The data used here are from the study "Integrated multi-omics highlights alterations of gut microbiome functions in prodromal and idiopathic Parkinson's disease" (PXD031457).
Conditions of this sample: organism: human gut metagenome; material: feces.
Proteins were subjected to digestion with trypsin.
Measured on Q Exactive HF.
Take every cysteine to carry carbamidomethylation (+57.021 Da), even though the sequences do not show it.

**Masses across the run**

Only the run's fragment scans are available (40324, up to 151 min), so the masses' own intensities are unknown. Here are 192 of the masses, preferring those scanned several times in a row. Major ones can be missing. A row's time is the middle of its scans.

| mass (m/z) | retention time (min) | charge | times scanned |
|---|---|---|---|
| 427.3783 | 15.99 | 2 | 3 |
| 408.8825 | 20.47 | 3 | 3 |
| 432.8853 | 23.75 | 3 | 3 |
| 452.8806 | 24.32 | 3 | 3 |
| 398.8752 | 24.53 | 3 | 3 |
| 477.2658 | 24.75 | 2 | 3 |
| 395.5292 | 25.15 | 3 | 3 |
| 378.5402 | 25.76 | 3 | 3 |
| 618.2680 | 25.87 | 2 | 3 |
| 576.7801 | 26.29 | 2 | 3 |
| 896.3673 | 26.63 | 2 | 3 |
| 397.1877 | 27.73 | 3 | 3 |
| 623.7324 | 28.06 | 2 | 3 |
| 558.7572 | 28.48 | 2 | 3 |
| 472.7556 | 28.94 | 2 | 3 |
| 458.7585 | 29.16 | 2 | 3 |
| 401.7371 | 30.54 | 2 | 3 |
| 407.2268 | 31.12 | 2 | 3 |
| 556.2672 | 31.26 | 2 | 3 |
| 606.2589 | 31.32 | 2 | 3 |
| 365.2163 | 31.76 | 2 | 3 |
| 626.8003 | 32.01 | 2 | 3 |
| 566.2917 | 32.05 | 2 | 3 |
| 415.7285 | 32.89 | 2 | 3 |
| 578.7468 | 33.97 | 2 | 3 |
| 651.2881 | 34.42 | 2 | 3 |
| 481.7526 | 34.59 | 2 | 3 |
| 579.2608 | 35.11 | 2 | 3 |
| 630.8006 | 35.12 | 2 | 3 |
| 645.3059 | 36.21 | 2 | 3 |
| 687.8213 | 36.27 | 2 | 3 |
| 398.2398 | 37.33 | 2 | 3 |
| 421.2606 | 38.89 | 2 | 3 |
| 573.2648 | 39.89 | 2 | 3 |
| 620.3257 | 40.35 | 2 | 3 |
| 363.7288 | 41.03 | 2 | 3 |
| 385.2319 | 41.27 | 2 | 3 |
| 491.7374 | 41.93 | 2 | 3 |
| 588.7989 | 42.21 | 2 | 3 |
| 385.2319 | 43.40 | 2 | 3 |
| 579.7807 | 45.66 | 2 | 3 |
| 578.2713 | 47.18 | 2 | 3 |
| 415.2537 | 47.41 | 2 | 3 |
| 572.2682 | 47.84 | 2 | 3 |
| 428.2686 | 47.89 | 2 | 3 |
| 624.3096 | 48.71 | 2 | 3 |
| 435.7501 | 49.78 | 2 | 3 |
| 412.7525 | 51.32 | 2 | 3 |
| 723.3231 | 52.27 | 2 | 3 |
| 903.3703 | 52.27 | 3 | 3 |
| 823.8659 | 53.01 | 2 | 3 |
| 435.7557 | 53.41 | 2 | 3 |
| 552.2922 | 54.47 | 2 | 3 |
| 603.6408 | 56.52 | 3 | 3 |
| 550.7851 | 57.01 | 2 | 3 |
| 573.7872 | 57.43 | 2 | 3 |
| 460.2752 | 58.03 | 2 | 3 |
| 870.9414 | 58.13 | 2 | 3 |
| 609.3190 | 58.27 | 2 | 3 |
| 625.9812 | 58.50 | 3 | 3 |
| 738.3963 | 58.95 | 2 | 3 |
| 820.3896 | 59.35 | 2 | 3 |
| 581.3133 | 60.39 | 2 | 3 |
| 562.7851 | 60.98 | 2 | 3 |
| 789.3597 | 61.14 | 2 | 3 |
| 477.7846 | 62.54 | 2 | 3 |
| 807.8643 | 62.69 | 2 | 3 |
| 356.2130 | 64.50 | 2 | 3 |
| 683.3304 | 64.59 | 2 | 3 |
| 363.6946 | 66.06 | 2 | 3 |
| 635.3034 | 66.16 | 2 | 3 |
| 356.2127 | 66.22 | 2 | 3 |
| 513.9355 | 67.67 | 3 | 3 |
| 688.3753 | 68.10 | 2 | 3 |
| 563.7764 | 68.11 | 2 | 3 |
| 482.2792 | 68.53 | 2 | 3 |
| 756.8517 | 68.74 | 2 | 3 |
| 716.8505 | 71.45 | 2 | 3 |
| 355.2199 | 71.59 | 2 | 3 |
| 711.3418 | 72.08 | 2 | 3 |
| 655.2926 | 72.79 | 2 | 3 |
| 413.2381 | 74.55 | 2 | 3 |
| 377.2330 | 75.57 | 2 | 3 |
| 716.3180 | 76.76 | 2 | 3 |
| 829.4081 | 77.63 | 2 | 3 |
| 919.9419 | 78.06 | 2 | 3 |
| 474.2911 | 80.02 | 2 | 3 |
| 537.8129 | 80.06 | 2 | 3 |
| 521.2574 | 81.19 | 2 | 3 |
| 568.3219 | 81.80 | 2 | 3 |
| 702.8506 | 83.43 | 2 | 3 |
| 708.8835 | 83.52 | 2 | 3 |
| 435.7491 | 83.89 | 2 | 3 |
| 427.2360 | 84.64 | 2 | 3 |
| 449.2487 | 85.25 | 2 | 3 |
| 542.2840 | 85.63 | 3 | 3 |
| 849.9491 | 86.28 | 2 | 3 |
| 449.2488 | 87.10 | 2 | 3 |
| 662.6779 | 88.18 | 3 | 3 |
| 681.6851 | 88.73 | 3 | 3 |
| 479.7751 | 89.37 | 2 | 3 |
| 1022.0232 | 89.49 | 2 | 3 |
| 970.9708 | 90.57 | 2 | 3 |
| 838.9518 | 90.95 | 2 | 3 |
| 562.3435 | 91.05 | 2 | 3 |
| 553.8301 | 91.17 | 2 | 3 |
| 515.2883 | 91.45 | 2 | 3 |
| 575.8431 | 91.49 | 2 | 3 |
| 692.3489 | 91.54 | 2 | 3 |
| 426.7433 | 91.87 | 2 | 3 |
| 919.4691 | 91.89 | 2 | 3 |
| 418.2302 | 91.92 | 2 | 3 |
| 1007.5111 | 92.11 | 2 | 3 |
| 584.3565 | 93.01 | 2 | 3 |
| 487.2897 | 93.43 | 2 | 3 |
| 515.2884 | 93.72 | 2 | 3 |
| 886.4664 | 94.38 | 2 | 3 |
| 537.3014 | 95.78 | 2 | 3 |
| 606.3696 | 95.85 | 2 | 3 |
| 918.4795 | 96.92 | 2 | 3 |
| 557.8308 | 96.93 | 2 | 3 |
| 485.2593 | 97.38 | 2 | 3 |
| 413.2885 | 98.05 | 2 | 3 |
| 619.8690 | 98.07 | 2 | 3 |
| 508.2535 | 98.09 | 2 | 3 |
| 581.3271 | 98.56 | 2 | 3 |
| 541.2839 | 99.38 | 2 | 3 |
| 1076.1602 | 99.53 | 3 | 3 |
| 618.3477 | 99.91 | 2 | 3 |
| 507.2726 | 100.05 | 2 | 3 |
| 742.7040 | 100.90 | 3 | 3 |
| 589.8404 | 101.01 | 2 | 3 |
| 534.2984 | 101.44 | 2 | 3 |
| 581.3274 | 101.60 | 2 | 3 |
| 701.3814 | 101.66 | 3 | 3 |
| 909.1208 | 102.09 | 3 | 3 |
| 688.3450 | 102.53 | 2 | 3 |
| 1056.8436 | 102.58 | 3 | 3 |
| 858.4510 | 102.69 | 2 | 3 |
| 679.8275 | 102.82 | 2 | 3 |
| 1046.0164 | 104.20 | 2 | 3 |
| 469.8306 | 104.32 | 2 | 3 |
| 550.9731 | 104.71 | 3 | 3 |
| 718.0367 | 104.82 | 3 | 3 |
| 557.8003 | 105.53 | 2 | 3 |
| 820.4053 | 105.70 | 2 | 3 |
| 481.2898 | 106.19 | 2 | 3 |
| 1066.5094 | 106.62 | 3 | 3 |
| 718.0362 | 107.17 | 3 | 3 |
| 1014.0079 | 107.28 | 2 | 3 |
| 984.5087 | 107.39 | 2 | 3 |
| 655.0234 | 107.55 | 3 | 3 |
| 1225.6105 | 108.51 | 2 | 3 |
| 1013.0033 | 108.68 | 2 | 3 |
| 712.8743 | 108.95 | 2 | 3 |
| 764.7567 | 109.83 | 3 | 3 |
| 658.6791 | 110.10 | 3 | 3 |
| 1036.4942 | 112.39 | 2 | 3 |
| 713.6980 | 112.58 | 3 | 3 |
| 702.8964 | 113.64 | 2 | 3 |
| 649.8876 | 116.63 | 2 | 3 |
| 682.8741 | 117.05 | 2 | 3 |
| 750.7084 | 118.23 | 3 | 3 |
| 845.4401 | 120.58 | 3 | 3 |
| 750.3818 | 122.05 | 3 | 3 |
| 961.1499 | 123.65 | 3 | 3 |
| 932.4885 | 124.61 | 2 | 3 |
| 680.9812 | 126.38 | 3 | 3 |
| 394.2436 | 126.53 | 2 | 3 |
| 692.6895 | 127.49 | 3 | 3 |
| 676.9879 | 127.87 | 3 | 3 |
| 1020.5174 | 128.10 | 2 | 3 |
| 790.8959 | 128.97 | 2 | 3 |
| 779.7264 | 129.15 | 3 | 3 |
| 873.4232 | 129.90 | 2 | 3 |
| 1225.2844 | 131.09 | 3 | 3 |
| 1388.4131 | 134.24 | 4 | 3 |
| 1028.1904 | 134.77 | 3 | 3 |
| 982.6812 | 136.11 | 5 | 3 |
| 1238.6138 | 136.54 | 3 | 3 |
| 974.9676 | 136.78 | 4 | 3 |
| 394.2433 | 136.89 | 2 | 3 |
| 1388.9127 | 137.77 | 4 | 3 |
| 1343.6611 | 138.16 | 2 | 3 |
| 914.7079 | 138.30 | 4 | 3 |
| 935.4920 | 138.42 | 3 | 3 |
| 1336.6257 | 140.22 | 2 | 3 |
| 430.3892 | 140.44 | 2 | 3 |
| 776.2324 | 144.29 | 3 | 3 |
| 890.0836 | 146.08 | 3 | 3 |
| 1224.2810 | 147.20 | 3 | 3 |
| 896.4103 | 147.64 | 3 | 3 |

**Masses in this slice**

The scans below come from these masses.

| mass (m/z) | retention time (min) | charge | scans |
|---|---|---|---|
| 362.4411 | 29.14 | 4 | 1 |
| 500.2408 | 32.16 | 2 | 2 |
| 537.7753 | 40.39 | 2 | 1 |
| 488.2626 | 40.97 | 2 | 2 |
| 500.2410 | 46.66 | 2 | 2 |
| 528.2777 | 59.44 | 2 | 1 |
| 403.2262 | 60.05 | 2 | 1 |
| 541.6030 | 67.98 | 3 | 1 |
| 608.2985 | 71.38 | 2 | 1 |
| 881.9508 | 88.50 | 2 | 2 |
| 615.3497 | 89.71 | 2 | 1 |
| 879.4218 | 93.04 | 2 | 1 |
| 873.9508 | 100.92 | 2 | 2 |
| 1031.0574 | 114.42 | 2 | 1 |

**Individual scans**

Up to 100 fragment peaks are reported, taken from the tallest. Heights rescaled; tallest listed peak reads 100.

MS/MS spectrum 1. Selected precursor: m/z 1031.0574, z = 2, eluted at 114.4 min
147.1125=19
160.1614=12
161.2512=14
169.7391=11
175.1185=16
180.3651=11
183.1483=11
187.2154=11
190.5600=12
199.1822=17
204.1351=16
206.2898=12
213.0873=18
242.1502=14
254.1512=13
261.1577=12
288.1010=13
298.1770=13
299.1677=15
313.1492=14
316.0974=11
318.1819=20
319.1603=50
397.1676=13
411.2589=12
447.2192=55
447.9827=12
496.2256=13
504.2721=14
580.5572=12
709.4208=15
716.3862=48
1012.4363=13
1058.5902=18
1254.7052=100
Proposed peptide: IFGM[+15.9949]TAGLPVTLQGLVGAN[+0.9840]GK [90%]
Assignments: y13 = 1254.71, y5 = 447.22, y3 = 319.16, y8 = 716.39, b3 = 318.18, y1 = 147.11, y11 = 1058.59, y2 = 204.14, internal LQG = 299.17, internal LQ = 242.15, internal PVT = 298.18, b2 = 261.16, internal LPVT = 411.26

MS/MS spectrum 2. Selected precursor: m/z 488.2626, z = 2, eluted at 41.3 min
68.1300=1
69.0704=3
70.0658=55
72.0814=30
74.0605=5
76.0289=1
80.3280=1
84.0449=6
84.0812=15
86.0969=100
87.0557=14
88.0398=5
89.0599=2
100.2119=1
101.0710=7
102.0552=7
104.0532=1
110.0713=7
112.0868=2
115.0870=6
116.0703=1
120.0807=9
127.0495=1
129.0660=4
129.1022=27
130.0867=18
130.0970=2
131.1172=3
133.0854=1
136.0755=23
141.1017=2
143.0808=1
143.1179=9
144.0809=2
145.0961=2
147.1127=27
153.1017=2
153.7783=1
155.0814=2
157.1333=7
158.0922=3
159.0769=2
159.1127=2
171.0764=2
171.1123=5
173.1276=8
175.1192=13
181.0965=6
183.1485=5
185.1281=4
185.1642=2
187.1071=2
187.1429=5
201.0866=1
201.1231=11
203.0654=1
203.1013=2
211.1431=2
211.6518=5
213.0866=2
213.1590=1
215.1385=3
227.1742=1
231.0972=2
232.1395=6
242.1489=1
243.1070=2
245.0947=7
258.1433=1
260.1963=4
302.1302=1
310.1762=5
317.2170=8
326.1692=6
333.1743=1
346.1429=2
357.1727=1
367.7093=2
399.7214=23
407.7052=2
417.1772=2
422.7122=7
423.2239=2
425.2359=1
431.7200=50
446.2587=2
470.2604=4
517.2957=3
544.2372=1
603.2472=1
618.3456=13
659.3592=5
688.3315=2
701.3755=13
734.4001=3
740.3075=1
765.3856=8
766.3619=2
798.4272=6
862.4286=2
Proposed peptide: IPM[+15.9949]TAEGLK [99%]
Assignments: imm(L/I) = 86.10, imm(P) = 70.07, y8^2 = 431.72, y1-18 = 129.10, y1 = 147.11, y8-64^2 = 399.72, y1-17 = 130.09, imm(K-17) = 84.08, y6 = 618.35, y7-64 = 701.38, internal GL-28 = 143.12, y7 = 765.39, y3 = 317.22, internal PM[+15.9949] = 245.09, y8-18^2 = 422.71, imm(E) = 102.06, y8-64 = 798.43, imm(E-18) = 84.04, a2 = 183.15, internal GL = 171.11, imm(T) = 74.06, y2 = 260.20, y5 = 517.30, y8 = 862.43, b2 = 211.14, internal PM[+15.9949]TA = 417.18, internal PM[+15.9949]T = 346.14, y4 = 446.26, imm(M) = 104.05, internal AE = 201.09, internal TAE = 302.13, internal PM[+15.9949]TAEG = 603.25

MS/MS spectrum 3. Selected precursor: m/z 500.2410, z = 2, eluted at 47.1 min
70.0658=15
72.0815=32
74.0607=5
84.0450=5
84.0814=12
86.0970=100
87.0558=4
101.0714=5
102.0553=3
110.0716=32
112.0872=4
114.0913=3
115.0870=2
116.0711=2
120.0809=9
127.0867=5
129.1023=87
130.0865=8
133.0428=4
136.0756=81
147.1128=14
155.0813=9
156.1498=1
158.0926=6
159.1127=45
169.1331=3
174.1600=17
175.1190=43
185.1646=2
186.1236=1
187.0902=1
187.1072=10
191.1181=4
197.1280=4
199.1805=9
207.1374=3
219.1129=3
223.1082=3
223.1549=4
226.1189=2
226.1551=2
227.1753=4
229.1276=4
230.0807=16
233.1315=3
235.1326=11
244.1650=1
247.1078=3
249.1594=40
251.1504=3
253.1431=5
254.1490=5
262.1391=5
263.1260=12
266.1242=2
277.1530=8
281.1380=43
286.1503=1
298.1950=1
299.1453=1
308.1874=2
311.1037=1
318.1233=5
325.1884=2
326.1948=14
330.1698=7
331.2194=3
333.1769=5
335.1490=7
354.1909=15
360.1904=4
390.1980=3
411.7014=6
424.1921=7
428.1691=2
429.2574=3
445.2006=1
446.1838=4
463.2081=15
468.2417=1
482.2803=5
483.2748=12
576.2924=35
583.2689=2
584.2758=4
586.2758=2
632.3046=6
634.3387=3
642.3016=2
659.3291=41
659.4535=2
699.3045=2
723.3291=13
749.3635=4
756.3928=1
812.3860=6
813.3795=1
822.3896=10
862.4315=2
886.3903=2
Proposed peptide: LYM[+15.9949]LQCR [99%]
Assignments: imm(L/I) = 86.10, imm(Y) = 136.08, y1 = 175.12, y5-64 = 659.33, a2 = 249.16, y4 = 576.29, y3 = 463.21, y5 = 723.33, y6-64 = 822.39, b2 = 277.15, y2 = 335.15, b3 = 424.19, y1-17 = 158.09, imm(Q) = 101.07, imm(Q-17) = 84.05, y2-17 = 318.12, imm(R-17) = 112.09, b3-64 = 360.19, y3-17 = 446.18, imm(C(cam)) = 133.04, y6 = 886.39, prec-64^2 = 468.24, y3-18 = 445.20

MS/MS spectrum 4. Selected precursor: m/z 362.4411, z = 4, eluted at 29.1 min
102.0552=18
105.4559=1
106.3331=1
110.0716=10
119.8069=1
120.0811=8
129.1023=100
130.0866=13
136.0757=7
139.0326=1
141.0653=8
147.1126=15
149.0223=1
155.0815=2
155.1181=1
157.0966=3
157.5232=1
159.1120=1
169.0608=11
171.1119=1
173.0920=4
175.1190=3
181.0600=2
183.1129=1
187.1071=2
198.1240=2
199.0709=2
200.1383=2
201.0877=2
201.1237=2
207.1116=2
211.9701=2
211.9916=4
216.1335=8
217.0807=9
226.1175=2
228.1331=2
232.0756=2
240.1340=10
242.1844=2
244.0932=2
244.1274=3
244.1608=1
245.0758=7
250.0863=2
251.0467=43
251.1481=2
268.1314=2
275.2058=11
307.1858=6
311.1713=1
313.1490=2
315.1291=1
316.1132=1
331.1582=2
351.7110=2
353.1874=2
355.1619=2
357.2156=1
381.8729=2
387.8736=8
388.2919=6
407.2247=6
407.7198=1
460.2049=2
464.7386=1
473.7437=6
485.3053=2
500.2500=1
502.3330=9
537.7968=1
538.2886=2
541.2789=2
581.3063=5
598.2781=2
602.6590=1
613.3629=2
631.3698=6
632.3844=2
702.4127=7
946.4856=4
Proposed peptide: EGVSKDEAENLKK [99%]
Assignments: y1-18 = 129.10, a1 = 102.06, y1 = 147.11, y1-17 = 130.09, b2-18 = 169.06, y2 = 275.21, y4 = 502.33, y10^3 = 387.87, y6 = 702.41, y7-18^2 = 407.22, y5 = 631.37, y5-18^2 = 307.19, y3 = 388.29, y8^2 = 473.74, y10^2 = 581.31, y8 = 946.49, internal GVS = 244.13, y5-18 = 613.36, y4-17 = 485.31, internal SKD-18 = 313.15, y6^2 = 351.71, internal SKD = 331.16, internal SKDE = 460.20, b3-18 = 268.13, internal GVS-18 = 226.12, b4-18 = 355.16, b6-18 = 598.28, y8-18^2 = 464.74, y9^2 = 537.80, y7-17^2 = 407.72, internal AEN = 315.13, internal DEA = 316.11

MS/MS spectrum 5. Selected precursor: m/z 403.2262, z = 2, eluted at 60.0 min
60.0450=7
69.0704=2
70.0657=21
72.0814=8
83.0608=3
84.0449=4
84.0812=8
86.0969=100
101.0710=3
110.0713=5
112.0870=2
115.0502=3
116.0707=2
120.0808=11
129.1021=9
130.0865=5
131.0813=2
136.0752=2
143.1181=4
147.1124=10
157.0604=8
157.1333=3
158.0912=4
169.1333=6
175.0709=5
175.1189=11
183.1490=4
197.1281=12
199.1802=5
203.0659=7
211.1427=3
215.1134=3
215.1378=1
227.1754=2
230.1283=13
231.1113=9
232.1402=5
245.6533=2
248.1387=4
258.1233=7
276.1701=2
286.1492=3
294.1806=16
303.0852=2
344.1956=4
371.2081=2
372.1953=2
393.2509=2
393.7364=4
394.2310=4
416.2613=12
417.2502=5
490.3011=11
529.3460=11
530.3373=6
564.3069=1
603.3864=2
Proposed peptide: none found

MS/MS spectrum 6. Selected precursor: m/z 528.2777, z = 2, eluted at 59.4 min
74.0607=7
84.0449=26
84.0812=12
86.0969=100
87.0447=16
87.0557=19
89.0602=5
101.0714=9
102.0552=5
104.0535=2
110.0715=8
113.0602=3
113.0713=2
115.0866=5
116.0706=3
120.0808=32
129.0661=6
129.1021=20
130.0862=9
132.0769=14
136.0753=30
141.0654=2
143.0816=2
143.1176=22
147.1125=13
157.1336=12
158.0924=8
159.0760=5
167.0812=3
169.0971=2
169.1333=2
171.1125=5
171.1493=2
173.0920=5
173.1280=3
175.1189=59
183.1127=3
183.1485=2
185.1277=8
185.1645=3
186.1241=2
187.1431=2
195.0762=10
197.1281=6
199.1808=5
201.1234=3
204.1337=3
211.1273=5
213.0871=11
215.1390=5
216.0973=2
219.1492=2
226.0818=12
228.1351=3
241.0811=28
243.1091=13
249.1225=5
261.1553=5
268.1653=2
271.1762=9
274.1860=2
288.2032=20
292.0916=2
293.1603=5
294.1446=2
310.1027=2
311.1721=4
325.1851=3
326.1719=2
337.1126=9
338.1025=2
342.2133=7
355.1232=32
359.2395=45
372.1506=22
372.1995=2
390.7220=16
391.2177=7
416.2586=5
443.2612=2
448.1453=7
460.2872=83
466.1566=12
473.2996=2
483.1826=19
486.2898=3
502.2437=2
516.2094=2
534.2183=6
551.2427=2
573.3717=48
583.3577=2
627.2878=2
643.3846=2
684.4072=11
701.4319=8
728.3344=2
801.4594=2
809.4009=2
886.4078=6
Proposed peptide: [-17.0265]-QENQLTAIR [99%]
Assignments: imm(L/I) = 86.10, y4 = 460.29, y1 = 175.12, y5 = 573.37, y3 = 359.24, b3 = 355.12, b2 = 241.08, a1 = 84.04, internal ENQ = 372.15, y2 = 288.20, b4 = 483.18, imm(N) = 87.06, internal NQ = 243.11, internal AI-28 = 157.13, b4-17 = 466.16, y6-17 = 684.41, a2 = 213.09, imm(Q) = 101.07, b3-18 = 337.11, y2-17 = 271.18, y1-17 = 158.09, y6 = 701.43, internal AI = 185.13, y3-17 = 342.21, imm(T) = 74.06, internal LT-18 = 197.13, internal LT = 215.14, internal TA = 173.09, imm(E) = 102.06, y4-17 = 443.26, internal LT-28 = 187.14

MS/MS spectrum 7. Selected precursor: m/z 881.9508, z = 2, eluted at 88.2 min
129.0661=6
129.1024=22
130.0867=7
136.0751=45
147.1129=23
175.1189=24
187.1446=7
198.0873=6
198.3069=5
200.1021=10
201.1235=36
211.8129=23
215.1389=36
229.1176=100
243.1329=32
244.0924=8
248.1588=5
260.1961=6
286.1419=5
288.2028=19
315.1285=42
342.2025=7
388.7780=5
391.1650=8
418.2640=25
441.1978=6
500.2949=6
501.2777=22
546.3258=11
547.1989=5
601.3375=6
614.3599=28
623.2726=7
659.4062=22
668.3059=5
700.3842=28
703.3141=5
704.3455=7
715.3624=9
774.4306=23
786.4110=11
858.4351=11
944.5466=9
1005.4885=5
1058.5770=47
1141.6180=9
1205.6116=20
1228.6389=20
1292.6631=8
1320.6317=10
Proposed peptide: VEIESM[+15.9949]GGGIDIQGTLK [99%]
Assignments: b2 = 229.12, y11 = 1058.58, a2 = 201.12, internal TL = 215.14, internal EI = 243.13, y4 = 418.26, y1 = 147.11, y7 = 774.43, y6 = 659.41, y1-18 = 129.10, y10^2 = 501.28, y13-64 = 1228.64, y12 = 1205.61, y5 = 546.33, y9 = 944.55, y12-64 = 1141.62, y13 = 1292.66, internal TL-28 = 187.14, y1-17 = 130.09, b3 = 342.20, y2 = 260.20, internal GID = 286.14

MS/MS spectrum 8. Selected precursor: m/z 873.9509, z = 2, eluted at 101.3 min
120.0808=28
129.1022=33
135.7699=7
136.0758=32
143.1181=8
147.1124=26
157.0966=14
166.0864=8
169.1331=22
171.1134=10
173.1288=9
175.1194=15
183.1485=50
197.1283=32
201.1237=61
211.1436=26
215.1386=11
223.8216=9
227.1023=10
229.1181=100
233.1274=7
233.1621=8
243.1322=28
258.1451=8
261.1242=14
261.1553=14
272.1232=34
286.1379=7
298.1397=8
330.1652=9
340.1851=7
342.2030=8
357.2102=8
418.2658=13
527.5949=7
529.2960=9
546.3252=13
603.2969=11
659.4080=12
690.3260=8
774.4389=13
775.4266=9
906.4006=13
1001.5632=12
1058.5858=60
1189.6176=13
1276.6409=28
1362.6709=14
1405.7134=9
Relative to scan 7, the neutral mass is about 16.00 Da lighter. Shared peaks include scan 7's b2, b3, y1, y4, y5, y6, y7 and y11. Moved by the same mass: that scan's y12 to 1189.62.
Proposed peptide: VEIESMGGGIDIQGTLK [99%]
Assignments: b2 = 229.12, a2 = 201.12, y11 = 1058.59, y1-18 = 129.10, internal TL-18 = 197.13, internal EI = 243.13, y1 = 147.11, y7 = 774.44, y5 = 546.33, y4 = 418.27, y12 = 1189.62, y10 = 1001.56, y6 = 659.41, internal TL = 215.14, internal GI = 171.11, y5-17 = 529.30, internal IES = 330.17, y14 = 1405.71, b3 = 342.20, internal GI-28 = 143.12, internal GID = 286.14

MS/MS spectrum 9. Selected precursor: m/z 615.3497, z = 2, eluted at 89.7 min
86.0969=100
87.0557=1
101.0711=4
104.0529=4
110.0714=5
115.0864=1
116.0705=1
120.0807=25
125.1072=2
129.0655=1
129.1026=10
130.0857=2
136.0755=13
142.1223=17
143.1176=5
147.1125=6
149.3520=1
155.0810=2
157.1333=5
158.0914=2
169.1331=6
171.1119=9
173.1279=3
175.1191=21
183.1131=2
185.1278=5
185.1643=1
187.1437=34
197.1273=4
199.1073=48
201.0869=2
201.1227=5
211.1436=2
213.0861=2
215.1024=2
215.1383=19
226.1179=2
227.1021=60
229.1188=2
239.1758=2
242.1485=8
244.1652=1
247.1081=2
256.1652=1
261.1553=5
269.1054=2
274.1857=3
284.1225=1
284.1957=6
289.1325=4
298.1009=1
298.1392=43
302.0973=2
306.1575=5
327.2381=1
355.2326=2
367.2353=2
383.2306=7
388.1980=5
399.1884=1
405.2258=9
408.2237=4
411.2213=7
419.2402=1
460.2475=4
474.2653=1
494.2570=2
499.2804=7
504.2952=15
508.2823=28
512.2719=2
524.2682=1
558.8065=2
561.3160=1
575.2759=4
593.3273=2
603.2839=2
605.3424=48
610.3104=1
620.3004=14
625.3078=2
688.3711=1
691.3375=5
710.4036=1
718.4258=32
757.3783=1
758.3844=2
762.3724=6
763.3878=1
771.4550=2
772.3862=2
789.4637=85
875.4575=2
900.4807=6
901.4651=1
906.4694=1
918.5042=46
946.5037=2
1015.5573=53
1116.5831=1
Proposed peptide: LGIALAAPDFNK [99%]
Assignments: imm(L/I) = 86.10, imm(F) = 120.08, y5 = 620.30, y1-18 = 129.10, b2 = 171.11, internal GIA = 242.15, b3 = 284.20, y7 = 762.37, y1 = 147.11, y6 = 691.34, a2 = 143.12, y2 = 261.16, y3 = 408.22, b4 = 355.23, y8 = 875.46, y1-17 = 130.09, y9 = 946.50, y11^2 = 558.81, internal ALA = 256.17, a4 = 327.24, imm(N) = 87.06, y7 M+1 = 763.39, internal APD = 284.12

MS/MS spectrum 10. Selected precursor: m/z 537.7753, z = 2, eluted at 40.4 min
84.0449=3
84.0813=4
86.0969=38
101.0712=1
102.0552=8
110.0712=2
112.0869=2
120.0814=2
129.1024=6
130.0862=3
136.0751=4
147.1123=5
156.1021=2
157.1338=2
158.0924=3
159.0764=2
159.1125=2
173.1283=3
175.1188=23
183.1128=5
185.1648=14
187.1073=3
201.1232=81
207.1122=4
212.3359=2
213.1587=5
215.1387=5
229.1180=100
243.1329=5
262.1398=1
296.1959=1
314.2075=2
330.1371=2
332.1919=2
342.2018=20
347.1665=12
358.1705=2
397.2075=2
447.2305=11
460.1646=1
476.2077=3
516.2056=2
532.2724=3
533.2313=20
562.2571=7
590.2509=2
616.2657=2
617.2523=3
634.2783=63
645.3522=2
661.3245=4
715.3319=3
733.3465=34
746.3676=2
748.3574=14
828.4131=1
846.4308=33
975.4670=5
Proposed peptide: VELVTGEGDR [99%]
Assignments: b2 = 229.12, a2 = 201.12, y6 = 634.28, imm(L/I) = 86.10, y7 = 733.35, y8 = 846.43, y1 = 175.12, y5 = 533.23, b3 = 342.20, internal LV-28 = 185.16, y3 = 347.17, imm(E) = 102.06, y9 = 975.47, internal EL = 243.13, internal LV = 213.16, internal EL-28 = 215.14, y1-17 = 158.09, imm(E-18) = 84.04, y4 = 476.21, y6-17 = 617.25, y7-18 = 715.33, imm(R-17) = 112.09, y6-18 = 616.27, internal TG = 159.08, y5-17 = 516.21, y3-17 = 330.14, a3 = 314.21, y7-18^2 = 358.17, y8-18 = 828.41

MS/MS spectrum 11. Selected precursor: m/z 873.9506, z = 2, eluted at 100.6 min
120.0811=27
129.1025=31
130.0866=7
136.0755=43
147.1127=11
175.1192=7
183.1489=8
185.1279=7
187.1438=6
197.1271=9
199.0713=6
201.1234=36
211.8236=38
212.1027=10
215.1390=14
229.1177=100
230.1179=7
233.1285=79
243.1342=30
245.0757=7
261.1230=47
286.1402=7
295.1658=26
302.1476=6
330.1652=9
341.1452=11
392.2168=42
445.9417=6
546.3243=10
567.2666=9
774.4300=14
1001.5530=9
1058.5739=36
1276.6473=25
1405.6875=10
The same precursor as scan 8. Recurring here: that scan's b2, y1, y5, y7, y10, y11 and y14.
Proposed peptide: VEIESMGGGIDIQGTLK [99%]
Assignments: b2 = 229.12, y11 = 1058.57, a2 = 201.12, y1-18 = 129.10, y13 = 1276.65, y7 = 774.43, y1 = 147.11, y14 = 1405.69, y5 = 546.32, y10 = 1001.55, internal IES = 330.17, internal GID = 286.14, y1-17 = 130.09, b2 M+1 = 230.12

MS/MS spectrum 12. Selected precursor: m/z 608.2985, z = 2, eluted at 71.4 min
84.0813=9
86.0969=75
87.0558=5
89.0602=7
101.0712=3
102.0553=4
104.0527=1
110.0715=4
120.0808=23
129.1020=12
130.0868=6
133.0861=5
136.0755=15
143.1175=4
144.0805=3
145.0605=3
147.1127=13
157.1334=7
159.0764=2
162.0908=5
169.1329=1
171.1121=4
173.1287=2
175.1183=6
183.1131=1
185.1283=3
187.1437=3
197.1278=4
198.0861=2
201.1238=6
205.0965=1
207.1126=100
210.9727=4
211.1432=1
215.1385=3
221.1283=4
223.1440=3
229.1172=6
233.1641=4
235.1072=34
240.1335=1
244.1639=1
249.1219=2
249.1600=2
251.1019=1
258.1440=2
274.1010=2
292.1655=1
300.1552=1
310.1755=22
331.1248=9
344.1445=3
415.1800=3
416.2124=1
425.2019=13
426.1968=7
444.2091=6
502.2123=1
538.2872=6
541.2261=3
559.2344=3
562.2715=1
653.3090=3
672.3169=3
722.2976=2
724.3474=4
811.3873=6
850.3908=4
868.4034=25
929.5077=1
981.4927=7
Proposed peptide: SFIGSADIDYK [99%]
Assignments: a2 = 207.11, imm(L/I) = 86.10, b2 = 235.11, y8 = 868.40, imm(F) = 120.08, y2 = 310.18, imm(Y) = 136.08, y1 = 147.11, y3 = 425.20, y1-18 = 129.10, internal GSAD = 331.12, imm(K-17) = 84.08, y9 = 981.49, y8-17^2 = 426.20, internal DI = 229.12, y4 = 538.29, y7 = 811.39, internal DI-28 = 201.12, y1-17 = 130.09, internal IG-28 = 143.12, y6 = 724.35, internal IG = 171.11, y8-18 = 850.39, y5 = 653.31, internal ADID = 415.18, internal DID = 344.14, internal GS = 145.06, internal IGS = 258.14, internal SAD = 274.10, internal SA = 159.08, internal IGS-18 = 240.13, internal ADI = 300.16, y2-18 = 292.17

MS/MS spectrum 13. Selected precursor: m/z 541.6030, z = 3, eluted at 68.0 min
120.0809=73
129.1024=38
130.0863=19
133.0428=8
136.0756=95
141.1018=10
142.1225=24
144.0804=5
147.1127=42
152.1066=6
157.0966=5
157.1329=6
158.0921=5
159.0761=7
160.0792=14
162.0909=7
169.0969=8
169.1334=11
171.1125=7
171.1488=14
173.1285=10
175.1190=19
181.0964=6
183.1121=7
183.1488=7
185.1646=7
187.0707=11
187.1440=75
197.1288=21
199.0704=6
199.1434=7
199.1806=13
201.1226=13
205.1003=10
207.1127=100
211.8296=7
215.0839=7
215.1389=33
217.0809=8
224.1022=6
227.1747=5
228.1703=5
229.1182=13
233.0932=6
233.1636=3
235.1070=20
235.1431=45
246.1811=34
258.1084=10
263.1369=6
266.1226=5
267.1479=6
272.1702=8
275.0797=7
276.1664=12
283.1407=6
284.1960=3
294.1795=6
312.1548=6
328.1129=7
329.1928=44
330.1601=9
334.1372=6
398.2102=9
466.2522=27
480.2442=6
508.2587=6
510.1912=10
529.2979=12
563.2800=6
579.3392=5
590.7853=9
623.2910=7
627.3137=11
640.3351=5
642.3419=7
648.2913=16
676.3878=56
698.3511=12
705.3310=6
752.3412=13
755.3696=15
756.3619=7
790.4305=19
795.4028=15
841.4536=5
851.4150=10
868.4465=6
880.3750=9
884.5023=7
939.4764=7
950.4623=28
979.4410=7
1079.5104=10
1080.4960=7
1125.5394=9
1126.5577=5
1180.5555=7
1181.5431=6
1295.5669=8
Proposed peptide: ITLDTECNPLHGPR [99%]
Assignments: a2 = 187.14, y6 = 676.39, y3 = 329.19, b2 = 215.14, y8 = 950.46, y4 = 466.25, b2-18 = 197.13, y1 = 175.12, y7 = 790.43, y11^2 = 648.29, y13^2 = 755.37, y9 = 1079.51, y10^2 = 590.79, internal TLD = 330.16, y11 = 1295.57, imm(C(cam)) = 133.04, y2 = 272.17, y9 M+1 = 1080.50, y10 = 1180.56, internal TLD-18 = 312.15, y10 M+1 = 1181.54, y5 = 579.34, y1-17 = 158.09

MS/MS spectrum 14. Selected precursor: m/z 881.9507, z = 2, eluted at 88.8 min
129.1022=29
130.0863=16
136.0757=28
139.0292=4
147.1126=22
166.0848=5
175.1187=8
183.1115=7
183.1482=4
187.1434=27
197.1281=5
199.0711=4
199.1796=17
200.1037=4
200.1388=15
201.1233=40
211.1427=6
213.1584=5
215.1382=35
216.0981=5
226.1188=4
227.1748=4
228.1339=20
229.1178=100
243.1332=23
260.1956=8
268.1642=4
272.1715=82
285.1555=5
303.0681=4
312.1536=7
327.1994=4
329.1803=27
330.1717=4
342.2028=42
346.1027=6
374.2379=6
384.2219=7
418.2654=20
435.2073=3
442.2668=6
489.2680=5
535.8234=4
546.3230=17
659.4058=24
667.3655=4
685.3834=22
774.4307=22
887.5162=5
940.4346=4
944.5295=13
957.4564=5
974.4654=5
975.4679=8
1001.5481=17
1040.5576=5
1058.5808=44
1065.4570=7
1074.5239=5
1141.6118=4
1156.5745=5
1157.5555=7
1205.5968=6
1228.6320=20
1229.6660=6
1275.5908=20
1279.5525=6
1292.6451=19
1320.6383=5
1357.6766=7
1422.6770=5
Same precursor as scan 7. The peaks in common include scan 7's y2, y4, y5, y6, y7, y9, y11 and y13.
Proposed peptide: VEIESM[+15.9949]GGGIDIQGTLK [99%]
Assignments: b2 = 229.12, y11 = 1058.58, b3 = 342.20, a2 = 201.12, internal TL = 215.14, y1-18 = 129.10, internal TL-28 = 187.14, y6 = 659.41, internal EI = 243.13, y7 = 774.43, y1 = 147.11, y4 = 418.27, y13-64 = 1228.63, internal GGI = 228.13, y13 = 1292.65, y10 = 1001.55, y5 = 546.32, y1-17 = 130.09, y9 = 944.53, y2 = 260.20, y14-64 = 1357.68, internal GGGI = 285.16, y8 = 887.52, y11-18 = 1040.56, internal TL-18 = 197.13, y12-64 = 1141.61

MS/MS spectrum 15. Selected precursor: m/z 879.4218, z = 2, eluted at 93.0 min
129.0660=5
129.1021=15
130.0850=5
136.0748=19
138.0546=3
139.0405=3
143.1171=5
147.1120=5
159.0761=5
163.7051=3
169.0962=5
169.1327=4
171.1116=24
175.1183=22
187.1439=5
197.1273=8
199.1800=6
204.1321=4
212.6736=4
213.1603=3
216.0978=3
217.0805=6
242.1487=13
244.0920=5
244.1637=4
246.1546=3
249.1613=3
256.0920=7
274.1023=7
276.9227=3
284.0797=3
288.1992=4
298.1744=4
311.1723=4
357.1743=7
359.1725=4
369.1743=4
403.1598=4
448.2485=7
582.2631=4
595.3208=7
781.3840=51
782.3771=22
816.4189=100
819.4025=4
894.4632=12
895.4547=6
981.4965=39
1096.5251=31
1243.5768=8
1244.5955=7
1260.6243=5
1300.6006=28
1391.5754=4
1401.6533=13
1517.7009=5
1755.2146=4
Proposed peptide: LGADTGFDSIGEFTTAR [99%]
Assignments: y7 = 781.38, y9 = 981.50, y10 = 1096.53, y12 = 1300.60, b2 = 171.11, y1 = 175.12, y7 M+1 = 782.38, b3 = 242.15, y13 = 1401.65, y8 = 894.46, y11 = 1243.58, y11 M+1 = 1244.60, y5 = 595.32, internal DTG-18 = 256.09, b4 = 357.17, y4 = 448.25, internal DTG = 274.10, y8 M+1 = 895.45, internal DT = 217.08, internal TG = 159.08, internal GAD = 244.09, a2 = 143.12, internal GA = 129.07, y2 = 246.15

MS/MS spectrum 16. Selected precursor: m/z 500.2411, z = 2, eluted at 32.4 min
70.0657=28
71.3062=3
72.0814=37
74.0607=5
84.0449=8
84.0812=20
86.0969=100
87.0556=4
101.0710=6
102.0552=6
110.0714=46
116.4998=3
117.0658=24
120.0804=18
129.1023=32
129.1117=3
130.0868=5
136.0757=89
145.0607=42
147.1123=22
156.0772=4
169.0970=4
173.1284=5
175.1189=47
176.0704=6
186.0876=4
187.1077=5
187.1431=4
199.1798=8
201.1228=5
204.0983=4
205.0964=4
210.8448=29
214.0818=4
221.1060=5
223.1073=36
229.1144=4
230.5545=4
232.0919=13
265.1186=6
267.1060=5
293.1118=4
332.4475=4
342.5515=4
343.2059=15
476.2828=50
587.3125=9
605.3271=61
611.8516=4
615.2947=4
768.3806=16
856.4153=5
Proposed peptide: SGSYESTLR [99%]
Assignments: imm(L/I) = 86.10, imm(Y) = 136.08, y5 = 605.33, y4 = 476.28, y1 = 175.12, b2 = 145.06, a2 = 117.07, y6 = 768.38, b3 = 232.09, y5-18 = 587.31, imm(E-18) = 84.04, internal YE-28 = 265.12, imm(E) = 102.06, imm(T) = 74.06, internal YE = 293.11, a3 = 204.10, b3-18 = 214.08, imm(R) = 129.11

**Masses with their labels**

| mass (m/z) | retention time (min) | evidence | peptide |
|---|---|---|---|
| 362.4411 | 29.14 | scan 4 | EGVSKDEAENLKK |
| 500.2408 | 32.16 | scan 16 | SGSYESTLR |
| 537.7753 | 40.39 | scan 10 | VELVTGEGDR |
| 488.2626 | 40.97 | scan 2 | IPM[+15.9949]TAEGLK |
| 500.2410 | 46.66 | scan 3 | LYM[+15.9949]LQCR |
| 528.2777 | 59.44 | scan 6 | [-17.0265]-QENQLTAIR |
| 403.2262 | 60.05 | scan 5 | unlabelled |
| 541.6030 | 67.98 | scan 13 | ITLDTECNPLHGPR |
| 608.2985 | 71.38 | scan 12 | SFIGSADIDYK |
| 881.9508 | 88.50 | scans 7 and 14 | VEIESM[+15.9949]GGGIDIQGTLK |
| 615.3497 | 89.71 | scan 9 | LGIALAAPDFNK |
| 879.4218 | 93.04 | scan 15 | LGADTGFDSIGEFTTAR |
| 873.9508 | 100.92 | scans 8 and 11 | VEIESMGGGIDIQGTLK |
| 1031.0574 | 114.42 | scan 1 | IFGM[+15.9949]TAGLPVTLQGLVGAN[+0.9840]GK |